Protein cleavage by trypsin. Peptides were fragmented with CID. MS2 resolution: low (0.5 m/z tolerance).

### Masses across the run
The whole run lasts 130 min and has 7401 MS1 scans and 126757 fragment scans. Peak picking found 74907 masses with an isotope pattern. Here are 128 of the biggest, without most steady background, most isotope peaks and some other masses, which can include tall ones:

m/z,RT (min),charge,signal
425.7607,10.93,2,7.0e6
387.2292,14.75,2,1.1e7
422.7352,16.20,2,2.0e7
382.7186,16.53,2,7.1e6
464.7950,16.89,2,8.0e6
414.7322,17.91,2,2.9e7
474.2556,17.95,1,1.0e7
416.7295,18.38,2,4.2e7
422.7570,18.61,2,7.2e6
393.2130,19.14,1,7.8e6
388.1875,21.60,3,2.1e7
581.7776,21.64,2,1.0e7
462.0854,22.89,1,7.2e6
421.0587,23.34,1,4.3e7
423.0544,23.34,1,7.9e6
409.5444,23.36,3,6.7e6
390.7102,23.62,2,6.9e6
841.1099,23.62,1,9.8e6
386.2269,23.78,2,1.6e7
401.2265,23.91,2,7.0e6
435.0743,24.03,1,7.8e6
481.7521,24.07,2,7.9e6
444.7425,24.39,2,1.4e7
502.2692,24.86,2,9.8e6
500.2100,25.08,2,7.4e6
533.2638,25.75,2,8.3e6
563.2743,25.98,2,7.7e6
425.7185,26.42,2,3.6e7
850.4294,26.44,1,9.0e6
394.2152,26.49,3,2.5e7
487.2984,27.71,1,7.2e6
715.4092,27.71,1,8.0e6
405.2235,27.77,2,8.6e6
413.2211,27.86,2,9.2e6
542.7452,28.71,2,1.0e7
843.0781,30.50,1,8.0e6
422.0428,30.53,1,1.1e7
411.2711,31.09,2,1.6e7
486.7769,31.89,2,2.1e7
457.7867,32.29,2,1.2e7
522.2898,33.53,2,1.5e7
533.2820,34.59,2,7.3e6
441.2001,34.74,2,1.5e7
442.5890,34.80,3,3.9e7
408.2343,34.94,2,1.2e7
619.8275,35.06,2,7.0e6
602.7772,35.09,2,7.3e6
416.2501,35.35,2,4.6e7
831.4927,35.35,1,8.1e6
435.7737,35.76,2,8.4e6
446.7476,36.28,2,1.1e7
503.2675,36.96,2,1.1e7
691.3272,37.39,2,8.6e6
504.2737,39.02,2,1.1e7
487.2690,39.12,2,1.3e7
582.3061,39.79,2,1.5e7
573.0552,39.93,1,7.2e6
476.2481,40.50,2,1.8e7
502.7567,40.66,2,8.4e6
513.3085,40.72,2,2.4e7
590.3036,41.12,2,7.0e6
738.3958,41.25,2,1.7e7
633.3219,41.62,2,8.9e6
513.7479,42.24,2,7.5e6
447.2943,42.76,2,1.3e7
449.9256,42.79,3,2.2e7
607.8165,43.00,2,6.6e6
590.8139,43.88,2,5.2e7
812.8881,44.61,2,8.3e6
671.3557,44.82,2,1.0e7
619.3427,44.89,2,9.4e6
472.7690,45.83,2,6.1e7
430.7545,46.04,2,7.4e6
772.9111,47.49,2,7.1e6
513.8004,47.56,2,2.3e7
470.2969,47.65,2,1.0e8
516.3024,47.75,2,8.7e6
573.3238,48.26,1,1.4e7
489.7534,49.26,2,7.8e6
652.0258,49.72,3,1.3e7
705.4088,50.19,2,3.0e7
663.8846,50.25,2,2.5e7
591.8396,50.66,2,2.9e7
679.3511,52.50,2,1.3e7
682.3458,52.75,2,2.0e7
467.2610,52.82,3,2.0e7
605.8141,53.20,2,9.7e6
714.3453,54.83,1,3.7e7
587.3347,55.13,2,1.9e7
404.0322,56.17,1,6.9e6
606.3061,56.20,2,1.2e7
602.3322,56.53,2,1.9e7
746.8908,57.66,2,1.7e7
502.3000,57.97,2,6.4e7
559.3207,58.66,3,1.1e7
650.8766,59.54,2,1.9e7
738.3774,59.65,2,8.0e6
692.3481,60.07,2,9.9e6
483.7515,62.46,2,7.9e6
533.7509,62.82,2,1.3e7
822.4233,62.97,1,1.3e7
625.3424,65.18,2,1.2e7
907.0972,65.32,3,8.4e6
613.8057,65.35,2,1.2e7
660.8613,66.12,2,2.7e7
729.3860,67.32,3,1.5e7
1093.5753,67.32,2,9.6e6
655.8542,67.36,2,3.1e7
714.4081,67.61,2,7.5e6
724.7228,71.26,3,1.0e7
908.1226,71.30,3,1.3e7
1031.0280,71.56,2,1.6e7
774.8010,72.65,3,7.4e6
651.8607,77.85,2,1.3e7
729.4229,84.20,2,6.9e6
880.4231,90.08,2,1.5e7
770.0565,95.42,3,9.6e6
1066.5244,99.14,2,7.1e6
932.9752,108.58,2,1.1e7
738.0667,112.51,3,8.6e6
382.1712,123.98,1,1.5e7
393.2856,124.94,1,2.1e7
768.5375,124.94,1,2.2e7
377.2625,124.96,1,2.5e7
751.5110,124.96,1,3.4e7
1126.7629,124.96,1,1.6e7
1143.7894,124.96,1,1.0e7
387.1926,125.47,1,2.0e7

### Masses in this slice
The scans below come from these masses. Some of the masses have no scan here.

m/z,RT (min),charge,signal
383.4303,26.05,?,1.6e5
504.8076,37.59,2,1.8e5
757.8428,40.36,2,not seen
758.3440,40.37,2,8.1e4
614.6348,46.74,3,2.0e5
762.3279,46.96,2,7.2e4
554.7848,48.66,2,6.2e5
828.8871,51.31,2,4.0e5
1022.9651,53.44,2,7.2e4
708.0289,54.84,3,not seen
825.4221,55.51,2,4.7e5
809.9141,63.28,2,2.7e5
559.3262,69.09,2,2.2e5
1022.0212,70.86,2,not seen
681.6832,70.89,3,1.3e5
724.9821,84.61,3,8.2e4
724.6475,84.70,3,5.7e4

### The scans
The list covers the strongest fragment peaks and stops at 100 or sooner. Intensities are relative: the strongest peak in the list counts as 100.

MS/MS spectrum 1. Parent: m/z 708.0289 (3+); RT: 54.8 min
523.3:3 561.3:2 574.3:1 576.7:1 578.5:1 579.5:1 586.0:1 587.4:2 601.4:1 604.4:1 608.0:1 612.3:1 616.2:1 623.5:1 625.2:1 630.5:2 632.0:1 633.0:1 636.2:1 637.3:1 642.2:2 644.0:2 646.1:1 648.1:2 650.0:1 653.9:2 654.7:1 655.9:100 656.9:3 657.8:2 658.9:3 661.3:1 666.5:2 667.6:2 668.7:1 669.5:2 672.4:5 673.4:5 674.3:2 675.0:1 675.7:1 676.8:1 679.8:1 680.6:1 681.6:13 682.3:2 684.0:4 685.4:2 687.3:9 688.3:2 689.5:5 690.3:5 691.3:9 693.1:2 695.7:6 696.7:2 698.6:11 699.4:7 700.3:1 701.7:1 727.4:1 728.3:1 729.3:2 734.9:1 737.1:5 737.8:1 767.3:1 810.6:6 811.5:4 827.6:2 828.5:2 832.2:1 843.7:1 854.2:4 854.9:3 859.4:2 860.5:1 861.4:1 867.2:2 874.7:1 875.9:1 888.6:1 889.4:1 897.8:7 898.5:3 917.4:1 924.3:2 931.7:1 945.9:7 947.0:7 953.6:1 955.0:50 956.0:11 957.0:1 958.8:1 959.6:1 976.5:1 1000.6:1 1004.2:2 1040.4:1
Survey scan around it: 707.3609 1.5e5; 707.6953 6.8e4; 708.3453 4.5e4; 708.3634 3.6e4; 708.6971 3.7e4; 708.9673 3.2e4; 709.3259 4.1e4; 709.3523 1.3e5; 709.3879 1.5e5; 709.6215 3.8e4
Fragment annotation:
mz,ion
523.3,y9^2+
587.4,y10^2+
644.0,y11^2+
691.3,a7
810.6,y14^2+
Candidate: LVNSSFADLQKPQMELDGK via the M+2 peak (confidence 0.70)

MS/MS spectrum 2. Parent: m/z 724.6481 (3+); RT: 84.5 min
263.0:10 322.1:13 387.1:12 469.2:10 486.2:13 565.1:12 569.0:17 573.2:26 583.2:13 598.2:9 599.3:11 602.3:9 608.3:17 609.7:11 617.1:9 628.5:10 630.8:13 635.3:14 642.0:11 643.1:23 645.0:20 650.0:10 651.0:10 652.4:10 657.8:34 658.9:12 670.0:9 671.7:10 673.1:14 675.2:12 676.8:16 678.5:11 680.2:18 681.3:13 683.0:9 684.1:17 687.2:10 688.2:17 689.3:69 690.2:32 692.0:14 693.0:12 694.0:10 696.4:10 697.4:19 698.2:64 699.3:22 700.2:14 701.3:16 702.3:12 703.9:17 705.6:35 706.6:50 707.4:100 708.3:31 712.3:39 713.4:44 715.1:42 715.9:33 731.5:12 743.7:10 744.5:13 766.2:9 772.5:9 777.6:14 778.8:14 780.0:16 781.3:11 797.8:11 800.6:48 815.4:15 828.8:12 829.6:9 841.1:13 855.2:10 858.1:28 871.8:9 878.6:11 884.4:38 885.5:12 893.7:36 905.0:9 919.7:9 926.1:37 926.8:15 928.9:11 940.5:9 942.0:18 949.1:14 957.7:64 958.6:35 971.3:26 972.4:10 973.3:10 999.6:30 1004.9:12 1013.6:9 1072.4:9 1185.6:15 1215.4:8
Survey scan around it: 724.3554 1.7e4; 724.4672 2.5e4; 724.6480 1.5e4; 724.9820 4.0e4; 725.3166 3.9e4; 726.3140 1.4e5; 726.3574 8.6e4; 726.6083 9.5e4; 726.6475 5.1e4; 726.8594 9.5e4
Fragment annotation:
mz,ion
322.1,y2
387.1,b3
469.2,y3
573.2,b5
583.2,y4
608.3,y9^2+
645.0,b12^2+
657.8,y10^2+
698.2,y5
699.3,y5 13C
701.3,y11^2+
800.6,y13^2+
858.1,y14^2+
884.4,y6
885.5,y6 13C
893.7,y15^2+
926.1,b16^2+
957.7,y16^2+
971.3,y7
972.4,y7 13C
999.6,b17^2+
1072.4,b10
1215.4,y9
Candidate: AWEADPTSVDESWDNFFR (confidence 0.99)

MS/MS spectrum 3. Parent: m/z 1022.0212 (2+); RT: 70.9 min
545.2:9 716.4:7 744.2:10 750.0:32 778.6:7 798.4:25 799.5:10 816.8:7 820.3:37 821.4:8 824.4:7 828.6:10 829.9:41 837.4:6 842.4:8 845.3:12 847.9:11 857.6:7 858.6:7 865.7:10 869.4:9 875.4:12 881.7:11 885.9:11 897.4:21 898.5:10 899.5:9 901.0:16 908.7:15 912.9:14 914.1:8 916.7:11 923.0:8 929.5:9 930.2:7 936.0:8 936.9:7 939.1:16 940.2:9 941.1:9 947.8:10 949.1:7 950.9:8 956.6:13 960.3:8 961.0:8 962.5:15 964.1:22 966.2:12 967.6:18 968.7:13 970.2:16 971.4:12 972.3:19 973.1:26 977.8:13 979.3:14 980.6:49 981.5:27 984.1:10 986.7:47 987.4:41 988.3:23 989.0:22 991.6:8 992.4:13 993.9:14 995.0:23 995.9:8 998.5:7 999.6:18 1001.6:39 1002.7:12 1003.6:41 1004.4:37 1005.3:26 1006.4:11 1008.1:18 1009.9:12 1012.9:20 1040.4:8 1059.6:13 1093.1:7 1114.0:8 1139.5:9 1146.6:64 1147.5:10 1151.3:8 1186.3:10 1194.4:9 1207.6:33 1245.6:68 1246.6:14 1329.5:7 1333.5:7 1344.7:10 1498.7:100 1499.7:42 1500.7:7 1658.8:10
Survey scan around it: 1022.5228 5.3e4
Fragment annotation:
mz,ion
545.2,b5
750.0,y15^2+
798.4,b8
799.5,b8 13C
828.6,y8
829.9,y16^2+
869.4,a9
897.4,b9
898.5,b9 13C
901.0,y18^2+
1012.9,precursor-18^2+
1059.6,y10
1146.6,y11
1147.5,y11 13C
1245.6,y12
1246.6,y12 13C
1344.7,y13
1498.7,y15
1499.7,y15 13C
1658.8,y16
Candidate: LEAAC(cam)PGVVSC(cam)ADVLALAAR (confidence 0.99)

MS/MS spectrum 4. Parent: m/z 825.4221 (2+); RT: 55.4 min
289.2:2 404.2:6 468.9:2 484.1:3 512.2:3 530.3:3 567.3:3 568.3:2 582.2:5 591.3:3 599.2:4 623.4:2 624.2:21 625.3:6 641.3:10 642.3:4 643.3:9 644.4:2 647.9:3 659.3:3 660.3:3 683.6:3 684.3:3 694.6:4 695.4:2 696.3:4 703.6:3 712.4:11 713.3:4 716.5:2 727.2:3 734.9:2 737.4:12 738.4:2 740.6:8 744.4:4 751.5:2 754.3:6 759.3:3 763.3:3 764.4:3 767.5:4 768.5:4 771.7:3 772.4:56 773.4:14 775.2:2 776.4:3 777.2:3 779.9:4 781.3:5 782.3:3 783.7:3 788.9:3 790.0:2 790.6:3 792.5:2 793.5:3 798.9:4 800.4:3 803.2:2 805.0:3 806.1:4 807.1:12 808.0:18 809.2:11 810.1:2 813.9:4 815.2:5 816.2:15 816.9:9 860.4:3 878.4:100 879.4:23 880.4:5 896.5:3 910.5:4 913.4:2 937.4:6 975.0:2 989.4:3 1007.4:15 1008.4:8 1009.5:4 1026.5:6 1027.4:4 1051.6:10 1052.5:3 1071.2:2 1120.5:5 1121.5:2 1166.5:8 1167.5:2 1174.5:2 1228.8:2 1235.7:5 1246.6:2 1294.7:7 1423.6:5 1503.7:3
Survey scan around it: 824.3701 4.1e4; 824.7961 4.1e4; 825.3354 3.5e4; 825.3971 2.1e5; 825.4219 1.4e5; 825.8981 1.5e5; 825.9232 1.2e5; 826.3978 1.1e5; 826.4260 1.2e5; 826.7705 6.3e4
Fragment annotation:
mz,ion
289.2,y3
404.2,y4
567.3,y5
582.2,b5-17
599.2,b5
624.2,y6
625.3,y6 13C
696.3,b6-17
712.4,y13^2+
737.4,y7
738.4,y7 13C
816.2,precursor-18^2+
896.5,b8-17
913.4,b8
937.4,y9
1026.5,b9
1027.4,b9 13C
1051.6,y10
1052.5,y10 13C
1166.5,y11
1167.5,y11 13C
1246.6,b11
1294.7,y12
1423.6,y13
1503.7,b14
Candidate: LLEQDNLSLGYDAAK (confidence 0.99)

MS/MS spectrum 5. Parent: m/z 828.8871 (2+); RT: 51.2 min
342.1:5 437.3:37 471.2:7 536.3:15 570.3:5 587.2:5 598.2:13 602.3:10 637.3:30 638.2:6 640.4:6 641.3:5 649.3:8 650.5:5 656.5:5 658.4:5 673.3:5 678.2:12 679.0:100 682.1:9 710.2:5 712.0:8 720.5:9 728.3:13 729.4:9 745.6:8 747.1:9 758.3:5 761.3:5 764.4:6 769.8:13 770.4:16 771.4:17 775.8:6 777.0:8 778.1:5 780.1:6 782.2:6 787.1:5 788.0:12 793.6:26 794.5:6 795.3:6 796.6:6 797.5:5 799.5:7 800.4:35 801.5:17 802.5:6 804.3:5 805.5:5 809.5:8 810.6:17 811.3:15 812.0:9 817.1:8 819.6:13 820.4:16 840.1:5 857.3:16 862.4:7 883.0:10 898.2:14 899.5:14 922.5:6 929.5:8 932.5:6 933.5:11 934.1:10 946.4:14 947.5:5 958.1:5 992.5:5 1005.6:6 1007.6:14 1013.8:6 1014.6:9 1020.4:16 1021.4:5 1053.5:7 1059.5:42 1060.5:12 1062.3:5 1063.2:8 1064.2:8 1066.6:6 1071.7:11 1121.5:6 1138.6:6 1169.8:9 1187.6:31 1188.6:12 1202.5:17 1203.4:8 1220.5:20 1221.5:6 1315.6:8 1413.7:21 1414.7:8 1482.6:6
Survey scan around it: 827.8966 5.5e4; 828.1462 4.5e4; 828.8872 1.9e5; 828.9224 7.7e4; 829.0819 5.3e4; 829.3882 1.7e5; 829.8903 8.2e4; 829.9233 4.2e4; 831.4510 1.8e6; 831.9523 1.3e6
Fragment annotation:
mz,ion
342.1,b3
437.3,y3
536.3,y4
570.3,a5
598.2,b5
637.3,y5
638.2,y5 13C
658.4,y10^2+
758.3,b6
771.4,y12^2+
800.4,y6
801.5,y6 13C
857.3,b7
899.5,y7
1020.4,b8
1021.4,b8 13C
1059.5,y8
1060.5,y8 13C
1121.5,b9
1187.6,y9
1188.6,y9 13C
1202.5,b10-18
1220.5,b10
1221.5,b10 13C
1315.6,y10
1482.6,b12
Candidate: DPEQQC(cam)VYTVYVR (confidence 0.99)

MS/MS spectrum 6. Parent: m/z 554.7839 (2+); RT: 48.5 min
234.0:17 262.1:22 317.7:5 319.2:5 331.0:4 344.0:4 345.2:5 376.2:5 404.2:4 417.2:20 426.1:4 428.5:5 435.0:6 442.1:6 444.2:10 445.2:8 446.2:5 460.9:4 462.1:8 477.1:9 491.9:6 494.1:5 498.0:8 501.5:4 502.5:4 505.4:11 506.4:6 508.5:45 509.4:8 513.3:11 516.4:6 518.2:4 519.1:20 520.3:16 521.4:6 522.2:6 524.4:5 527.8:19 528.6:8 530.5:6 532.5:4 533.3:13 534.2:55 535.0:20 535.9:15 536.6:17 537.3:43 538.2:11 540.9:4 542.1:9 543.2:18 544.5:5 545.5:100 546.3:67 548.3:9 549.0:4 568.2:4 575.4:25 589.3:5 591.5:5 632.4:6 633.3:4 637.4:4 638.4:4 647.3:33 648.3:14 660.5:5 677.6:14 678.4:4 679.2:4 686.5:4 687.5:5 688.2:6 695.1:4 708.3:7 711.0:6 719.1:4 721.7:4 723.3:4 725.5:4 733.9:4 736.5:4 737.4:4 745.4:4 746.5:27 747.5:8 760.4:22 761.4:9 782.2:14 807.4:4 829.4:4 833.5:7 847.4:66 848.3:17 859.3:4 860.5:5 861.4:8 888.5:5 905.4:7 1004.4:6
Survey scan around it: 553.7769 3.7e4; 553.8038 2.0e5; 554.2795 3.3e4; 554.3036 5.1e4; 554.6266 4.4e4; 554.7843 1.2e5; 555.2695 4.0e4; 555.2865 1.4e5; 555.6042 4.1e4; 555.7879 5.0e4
Fragment annotation:
mz,ion
234.0,a2
262.1,b2
319.2,y3
376.2,y4
444.2,b4-18
462.1,b4
477.1,y5
534.2,y6
535.0,y6 13C
545.5,precursor-18^2+
575.4,b5
632.4,b6
647.3,y7
648.3,y7 13C
760.4,y8
761.4,y8 13C
829.4,y9-18
847.4,y9
848.3,y9 13C
905.4,b9
Candidate: NFSLLGTGDGK (confidence 0.99)

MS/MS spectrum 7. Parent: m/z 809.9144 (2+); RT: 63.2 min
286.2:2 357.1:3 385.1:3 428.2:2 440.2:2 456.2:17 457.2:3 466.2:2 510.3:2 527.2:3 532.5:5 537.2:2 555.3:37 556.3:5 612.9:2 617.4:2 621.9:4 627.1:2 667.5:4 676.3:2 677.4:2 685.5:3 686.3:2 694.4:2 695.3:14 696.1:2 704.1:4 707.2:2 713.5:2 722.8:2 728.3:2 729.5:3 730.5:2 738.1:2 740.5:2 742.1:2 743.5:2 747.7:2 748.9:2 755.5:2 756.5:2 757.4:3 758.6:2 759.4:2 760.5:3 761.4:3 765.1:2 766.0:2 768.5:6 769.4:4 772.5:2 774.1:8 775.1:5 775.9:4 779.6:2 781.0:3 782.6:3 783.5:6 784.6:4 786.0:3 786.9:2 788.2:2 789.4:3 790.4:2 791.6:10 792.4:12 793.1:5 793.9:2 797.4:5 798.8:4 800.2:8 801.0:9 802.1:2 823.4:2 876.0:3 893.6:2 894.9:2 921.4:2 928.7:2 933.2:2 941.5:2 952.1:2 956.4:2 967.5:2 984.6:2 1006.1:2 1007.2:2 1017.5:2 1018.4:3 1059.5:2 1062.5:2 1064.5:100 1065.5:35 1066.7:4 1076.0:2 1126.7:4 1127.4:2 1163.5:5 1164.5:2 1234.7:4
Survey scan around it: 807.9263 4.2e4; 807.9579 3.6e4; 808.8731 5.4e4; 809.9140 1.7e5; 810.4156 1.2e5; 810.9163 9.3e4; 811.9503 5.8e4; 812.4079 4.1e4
Fragment annotation:
mz,ion
385.1,b4
428.2,a5
456.2,b5
457.2,b5 13C
527.2,a6
537.2,b6-18
555.3,b6
556.3,b6 13C
801.0,precursor-18^2+
1059.5,b10
1064.5,y9
1065.5,y9 13C
1163.5,y10
1164.5,y10 13C
1234.7,y11
Candidate: DAVVAVPPYFGQAER (confidence 0.99)

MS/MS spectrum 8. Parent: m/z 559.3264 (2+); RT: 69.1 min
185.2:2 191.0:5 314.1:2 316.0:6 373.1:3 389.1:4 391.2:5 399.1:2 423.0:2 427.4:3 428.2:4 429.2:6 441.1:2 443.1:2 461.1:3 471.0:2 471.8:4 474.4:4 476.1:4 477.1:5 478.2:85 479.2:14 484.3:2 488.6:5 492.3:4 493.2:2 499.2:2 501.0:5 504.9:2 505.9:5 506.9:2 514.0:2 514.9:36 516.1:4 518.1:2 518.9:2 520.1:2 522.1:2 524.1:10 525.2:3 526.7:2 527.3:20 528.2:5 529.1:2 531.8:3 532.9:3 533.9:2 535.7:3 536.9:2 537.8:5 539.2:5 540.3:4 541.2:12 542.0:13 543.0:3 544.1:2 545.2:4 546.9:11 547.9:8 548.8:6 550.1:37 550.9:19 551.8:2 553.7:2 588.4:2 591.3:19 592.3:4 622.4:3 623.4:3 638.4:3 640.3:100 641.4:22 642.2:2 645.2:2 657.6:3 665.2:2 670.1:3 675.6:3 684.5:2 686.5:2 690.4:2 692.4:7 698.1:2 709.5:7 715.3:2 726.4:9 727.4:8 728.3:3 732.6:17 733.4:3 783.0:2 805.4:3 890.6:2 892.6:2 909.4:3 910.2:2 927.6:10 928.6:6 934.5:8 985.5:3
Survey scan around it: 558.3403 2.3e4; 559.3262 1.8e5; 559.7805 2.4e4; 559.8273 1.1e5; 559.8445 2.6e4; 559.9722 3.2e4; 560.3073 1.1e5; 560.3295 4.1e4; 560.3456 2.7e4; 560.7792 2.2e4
Fragment annotation:
mz,ion
185.2,a2
373.1,y4-18
391.2,y4
428.2,b4
478.2,y5
479.2,y5 13C
527.3,b5
528.2,b5 13C
550.1,precursor-18^2+
591.3,y6
592.3,y6 13C
622.4,b6-18
623.4,b6-17
640.3,b6
641.4,b6 13C
709.5,b7-18
909.4,b9-18
927.6,b9
928.6,b9 13C
Candidate: LVSQVISSLTA (confidence 0.99)

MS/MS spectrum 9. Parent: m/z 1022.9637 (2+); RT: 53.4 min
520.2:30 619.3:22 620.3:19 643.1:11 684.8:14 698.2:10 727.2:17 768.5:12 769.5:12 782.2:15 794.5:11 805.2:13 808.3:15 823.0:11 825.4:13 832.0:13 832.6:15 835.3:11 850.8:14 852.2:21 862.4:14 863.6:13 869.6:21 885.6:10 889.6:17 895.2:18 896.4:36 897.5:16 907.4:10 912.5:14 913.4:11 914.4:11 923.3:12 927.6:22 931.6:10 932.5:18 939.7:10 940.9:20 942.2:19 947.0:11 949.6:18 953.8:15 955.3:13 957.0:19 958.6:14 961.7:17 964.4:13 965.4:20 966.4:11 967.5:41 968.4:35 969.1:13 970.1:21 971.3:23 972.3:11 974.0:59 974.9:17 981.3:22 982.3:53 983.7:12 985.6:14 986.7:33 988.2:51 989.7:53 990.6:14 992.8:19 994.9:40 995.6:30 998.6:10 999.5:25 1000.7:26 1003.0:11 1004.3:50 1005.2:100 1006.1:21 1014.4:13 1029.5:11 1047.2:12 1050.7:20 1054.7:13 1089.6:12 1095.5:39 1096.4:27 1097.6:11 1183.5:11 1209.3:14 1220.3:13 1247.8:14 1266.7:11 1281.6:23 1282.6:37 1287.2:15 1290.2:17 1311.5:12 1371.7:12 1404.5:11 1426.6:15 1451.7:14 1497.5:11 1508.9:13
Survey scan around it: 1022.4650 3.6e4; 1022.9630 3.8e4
Fragment annotation:
mz,ion
520.2,y5
619.3,y6
896.4,y8
897.5,y8 13C
967.5,y9
1095.5,y10
1096.4,y10 13C
1281.6,y11
1451.7,y13
Candidate: TSTSSEGLWQANYVAC(cam)GGR via the M+1 peak (confidence 0.90)

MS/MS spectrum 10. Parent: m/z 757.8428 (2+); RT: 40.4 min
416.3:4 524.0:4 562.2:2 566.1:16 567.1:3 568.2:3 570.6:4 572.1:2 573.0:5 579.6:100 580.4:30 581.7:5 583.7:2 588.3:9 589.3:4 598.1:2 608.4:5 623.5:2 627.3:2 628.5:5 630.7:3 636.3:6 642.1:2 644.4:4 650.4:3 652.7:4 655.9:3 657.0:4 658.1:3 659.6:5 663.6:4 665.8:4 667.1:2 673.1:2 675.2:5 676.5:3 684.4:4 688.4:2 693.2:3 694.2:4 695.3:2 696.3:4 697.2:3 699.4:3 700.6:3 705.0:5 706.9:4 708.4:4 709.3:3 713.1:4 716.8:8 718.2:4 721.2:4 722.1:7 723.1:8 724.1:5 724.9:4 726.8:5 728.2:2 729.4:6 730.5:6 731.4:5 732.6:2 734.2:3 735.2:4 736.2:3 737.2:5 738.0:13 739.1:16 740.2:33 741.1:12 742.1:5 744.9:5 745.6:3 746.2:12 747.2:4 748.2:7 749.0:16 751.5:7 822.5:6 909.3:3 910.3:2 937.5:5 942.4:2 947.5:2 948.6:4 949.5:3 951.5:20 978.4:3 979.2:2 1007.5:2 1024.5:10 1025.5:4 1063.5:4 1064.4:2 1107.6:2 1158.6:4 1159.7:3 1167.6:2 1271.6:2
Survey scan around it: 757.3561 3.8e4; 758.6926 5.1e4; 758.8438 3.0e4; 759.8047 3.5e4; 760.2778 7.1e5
Fragment annotation:
mz,ion
416.3,y4
588.3,y6
589.3,y6 13C
675.2,b6-18
693.2,b6
746.2,b7-18
749.0,precursor-18^2+
751.5,y7
822.5,y8
909.3,b8-18
937.5,y9
1024.5,y10
1025.5,y10 13C
1271.6,y12
Candidate: ENSC(cam)SDAYTAGLVK (confidence 0.90)

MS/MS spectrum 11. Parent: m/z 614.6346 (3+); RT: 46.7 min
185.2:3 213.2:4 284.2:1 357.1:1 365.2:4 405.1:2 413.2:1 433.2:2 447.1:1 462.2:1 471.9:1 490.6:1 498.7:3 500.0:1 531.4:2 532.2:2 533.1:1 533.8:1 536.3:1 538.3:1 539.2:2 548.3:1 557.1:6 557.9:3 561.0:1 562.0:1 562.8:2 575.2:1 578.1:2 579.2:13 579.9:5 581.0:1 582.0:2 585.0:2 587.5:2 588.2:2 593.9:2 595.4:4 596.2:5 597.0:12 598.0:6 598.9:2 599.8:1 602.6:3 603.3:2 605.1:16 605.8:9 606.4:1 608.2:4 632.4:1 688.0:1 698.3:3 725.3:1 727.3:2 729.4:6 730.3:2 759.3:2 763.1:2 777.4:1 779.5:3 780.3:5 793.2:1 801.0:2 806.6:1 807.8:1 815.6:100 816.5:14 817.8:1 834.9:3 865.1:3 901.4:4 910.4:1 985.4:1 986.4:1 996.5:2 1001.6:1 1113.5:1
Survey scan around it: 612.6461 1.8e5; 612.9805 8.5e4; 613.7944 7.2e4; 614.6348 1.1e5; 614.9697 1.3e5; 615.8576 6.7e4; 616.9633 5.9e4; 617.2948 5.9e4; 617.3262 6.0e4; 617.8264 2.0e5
Fragment annotation:
mz,ion
185.2,a2
213.2,b2
365.2,y7^2+
597.0,b11-18^2+
698.3,y13^2+
729.4,y7
730.3,y7 13C
815.6,y15^2+
865.1,y16^2+
901.4,y9
Candidate: LVAYDHLEGDPGLEEGK (confidence 0.99)

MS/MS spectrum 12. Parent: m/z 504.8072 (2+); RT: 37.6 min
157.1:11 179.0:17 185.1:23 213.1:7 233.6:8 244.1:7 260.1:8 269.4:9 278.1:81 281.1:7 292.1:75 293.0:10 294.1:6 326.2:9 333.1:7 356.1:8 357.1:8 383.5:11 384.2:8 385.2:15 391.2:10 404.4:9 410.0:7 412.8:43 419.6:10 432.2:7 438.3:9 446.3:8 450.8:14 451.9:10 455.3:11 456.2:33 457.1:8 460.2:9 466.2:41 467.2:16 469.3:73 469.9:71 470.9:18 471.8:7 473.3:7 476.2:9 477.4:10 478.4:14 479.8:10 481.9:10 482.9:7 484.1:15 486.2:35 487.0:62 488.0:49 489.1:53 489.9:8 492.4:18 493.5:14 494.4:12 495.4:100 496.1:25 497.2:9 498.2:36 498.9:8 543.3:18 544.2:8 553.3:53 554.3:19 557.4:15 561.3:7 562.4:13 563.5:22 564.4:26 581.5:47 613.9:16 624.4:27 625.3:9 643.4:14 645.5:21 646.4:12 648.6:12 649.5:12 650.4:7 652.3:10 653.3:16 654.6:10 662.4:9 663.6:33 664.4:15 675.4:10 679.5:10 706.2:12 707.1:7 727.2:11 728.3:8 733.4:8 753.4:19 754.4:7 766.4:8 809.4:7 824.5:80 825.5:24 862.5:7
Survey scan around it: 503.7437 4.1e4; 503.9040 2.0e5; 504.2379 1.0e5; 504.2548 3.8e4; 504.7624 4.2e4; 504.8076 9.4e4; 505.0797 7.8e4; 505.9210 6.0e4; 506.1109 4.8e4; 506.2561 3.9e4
Fragment annotation:
mz,ion
157.1,a2
185.1,b2
260.1,y2
385.2,b4
412.8,y8^2+
438.3,y4-18 or b5-18
456.2,b5 or y4
469.3,y9^2+
495.4,precursor-18^2+
553.3,y5
554.3,y5 13C
624.4,y6
625.3,y6 13C
753.4,y7
754.4,y7 13C
824.5,y8
825.5,y8 13C
862.5,b9
Candidate: AIAEAPPVIK (confidence 0.99)

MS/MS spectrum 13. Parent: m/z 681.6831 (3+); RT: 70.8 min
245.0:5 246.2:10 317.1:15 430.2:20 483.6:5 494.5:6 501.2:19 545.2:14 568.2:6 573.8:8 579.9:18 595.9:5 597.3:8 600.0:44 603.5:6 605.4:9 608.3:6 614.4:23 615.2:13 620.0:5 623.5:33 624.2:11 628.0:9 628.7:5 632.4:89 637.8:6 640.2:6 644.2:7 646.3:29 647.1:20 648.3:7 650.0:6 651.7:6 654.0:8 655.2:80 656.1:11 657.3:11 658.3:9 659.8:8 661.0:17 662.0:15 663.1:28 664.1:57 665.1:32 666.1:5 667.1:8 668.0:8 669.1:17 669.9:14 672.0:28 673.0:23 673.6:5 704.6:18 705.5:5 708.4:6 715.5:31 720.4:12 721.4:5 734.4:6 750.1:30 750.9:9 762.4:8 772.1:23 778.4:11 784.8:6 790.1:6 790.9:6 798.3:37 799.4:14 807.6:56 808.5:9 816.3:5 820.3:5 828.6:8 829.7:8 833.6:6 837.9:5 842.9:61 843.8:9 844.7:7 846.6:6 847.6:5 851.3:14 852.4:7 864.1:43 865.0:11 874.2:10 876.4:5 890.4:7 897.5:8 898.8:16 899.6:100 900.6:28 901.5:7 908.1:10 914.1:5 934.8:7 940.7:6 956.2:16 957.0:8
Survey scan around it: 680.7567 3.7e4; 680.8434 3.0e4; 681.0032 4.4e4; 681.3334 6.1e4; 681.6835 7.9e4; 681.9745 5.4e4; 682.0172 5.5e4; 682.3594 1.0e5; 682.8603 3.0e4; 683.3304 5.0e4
Same neutral mass as scan 3, at another charge and at about the same time. The peaks in common include scan 3's b5, b8, b9 and y15^2+.
Fragment annotation:
mz,ion
246.2,y2
317.1,y3
430.2,y4
501.2,y5
545.2,b5
573.8,y11^2+
597.3,y6-17
614.4,y6
623.5,y12^2+
624.2,b6-18
715.5,b14^2+
750.1,y15^2+
798.3,b8
799.4,b8 13C
807.6,b16^2+
864.1,b17^2+
897.5,b9
899.6,b18^2+ or y9
Candidate: LEAAC(cam)PGVVSC(cam)ADVLALAAR (confidence 0.99)

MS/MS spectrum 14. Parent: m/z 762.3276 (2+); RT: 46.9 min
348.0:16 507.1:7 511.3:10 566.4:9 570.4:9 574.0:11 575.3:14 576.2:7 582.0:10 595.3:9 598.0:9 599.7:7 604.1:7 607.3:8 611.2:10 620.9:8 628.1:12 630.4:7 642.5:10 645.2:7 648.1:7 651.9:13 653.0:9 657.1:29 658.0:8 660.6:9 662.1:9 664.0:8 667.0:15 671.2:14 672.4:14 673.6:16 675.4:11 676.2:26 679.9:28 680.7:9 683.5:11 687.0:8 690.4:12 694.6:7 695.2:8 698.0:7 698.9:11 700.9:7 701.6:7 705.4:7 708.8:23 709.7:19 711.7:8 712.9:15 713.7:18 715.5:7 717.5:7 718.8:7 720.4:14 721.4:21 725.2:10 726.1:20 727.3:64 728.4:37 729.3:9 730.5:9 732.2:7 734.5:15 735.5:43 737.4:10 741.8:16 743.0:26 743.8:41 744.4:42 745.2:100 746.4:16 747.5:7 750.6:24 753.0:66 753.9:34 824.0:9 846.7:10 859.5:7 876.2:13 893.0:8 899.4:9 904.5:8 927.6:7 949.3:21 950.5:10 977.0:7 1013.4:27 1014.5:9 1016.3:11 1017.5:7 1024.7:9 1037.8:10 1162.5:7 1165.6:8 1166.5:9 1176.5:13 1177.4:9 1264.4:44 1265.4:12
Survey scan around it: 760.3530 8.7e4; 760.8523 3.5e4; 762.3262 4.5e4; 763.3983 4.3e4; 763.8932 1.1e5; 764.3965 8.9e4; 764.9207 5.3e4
Fragment annotation:
mz,ion
348.0,b3
507.1,y8^2+
511.3,b4
575.3,y5
671.2,b5
690.4,y6
753.0,precursor-18^2+
949.3,b7
950.5,b7 13C
1013.4,y8
1014.5,y8 13C
1176.5,y9
1177.4,y9 13C
1264.4,b10
1265.4,b10 13C
Candidate: (pyro)-QVHYC(cam)YDEADLK (confidence 0.99)

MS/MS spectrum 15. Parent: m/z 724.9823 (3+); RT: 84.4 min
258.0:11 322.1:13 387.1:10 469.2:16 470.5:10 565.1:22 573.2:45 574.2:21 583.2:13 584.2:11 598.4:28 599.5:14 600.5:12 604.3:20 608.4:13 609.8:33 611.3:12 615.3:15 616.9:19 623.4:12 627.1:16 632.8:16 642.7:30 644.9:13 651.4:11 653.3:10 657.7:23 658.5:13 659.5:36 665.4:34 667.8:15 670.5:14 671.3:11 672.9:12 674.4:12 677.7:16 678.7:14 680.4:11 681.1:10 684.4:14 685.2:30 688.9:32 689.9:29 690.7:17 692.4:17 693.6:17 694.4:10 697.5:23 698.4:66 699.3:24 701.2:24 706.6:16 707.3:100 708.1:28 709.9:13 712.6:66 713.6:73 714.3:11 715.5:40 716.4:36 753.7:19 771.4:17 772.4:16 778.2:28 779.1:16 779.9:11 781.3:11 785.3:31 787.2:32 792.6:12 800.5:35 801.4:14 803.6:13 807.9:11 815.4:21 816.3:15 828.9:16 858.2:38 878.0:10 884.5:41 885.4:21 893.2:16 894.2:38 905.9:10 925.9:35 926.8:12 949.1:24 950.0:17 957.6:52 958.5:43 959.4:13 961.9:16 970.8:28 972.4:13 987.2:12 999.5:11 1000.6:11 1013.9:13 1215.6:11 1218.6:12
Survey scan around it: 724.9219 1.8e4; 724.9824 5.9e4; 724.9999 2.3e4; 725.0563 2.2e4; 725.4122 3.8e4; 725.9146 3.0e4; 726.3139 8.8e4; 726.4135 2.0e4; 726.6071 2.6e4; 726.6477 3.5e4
Fragment annotation:
mz,ion
258.0,b2
322.1,y2
387.1,b3
469.2,y3
573.2,b5
574.2,b5 13C
583.2,y4
608.4,y9^2+
644.9,b12^2+
698.4,y5
699.3,y5 13C
701.2,y11^2+
771.4,b7
800.5,y13^2+
858.2,y14^2+
884.5,y6
885.4,y6 13C
925.9,b16^2+
957.6,b9 or y16^2+
999.5,b17^2+
1215.6,y9
Candidate: AWEADPTSVDESWDNFFR via the M+1 peak (confidence 0.99)

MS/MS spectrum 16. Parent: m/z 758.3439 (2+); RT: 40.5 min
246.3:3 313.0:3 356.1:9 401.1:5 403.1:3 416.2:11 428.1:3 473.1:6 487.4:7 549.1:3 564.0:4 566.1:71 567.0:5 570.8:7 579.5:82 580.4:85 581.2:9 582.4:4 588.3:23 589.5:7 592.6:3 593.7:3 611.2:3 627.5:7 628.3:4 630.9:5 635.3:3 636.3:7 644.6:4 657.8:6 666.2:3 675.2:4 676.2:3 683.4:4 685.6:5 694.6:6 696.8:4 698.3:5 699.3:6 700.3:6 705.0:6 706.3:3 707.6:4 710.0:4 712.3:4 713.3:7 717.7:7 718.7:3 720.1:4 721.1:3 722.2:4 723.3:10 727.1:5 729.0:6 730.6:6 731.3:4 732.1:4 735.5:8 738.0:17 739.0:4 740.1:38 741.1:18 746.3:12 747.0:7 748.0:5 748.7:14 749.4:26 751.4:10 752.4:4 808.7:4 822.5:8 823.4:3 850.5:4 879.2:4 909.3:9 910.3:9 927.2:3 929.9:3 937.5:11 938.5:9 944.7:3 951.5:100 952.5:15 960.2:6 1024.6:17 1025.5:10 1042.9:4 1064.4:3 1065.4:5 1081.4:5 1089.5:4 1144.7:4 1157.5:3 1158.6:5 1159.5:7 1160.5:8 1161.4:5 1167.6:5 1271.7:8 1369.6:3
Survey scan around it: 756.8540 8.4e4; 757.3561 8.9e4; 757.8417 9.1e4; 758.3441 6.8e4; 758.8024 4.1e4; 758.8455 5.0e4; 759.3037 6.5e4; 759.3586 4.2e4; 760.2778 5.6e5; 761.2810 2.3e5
Fragment annotation:
mz,ion
246.3,y2
416.2,y4
473.1,b4-18
487.4,y5
588.3,y6
589.5,y6 13C
675.2,b6-18
746.3,b7-18
748.7,precursor-18^2+
751.4,y7
752.4,y7 13C
822.5,y8
823.4,y8 13C
909.3,b8-18
927.2,b8
937.5,y9
1024.6,y10
1025.5,y10 13C
1081.4,b10-18
1167.6,y11-17
1271.7,y12
Candidate: ENSC(cam)SDAYTAGLVK via the M+1 peak (confidence 0.99)

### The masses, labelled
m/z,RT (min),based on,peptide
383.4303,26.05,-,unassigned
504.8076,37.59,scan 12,AIAEAPPVIK
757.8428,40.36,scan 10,ENSC(cam)SDAYTAGLVK
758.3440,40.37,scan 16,ENSC(cam)SDAYTAGLVK via the M+1 peak
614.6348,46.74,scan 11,LVAYDHLEGDPGLEEGK
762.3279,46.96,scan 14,(pyro)-QVHYC(cam)YDEADLK
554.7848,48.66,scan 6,NFSLLGTGDGK
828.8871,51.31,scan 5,DPEQQC(cam)VYTVYVR
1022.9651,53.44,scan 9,TSTSSEGLWQANYVAC(cam)GGR via the M+1 peak
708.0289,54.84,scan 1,LVNSSFADLQKPQMELDGK via the M+2 peak (uncertain)
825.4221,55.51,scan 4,LLEQDNLSLGYDAAK
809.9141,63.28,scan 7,DAVVAVPPYFGQAER
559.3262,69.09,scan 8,LVSQVISSLTA
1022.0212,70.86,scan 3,LEAAC(cam)PGVVSC(cam)ADVLALAAR
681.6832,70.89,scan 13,LEAAC(cam)PGVVSC(cam)ADVLALAAR
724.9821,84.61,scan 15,AWEADPTSVDESWDNFFR via the M+1 peak
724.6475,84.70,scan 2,AWEADPTSVDESWDNFFR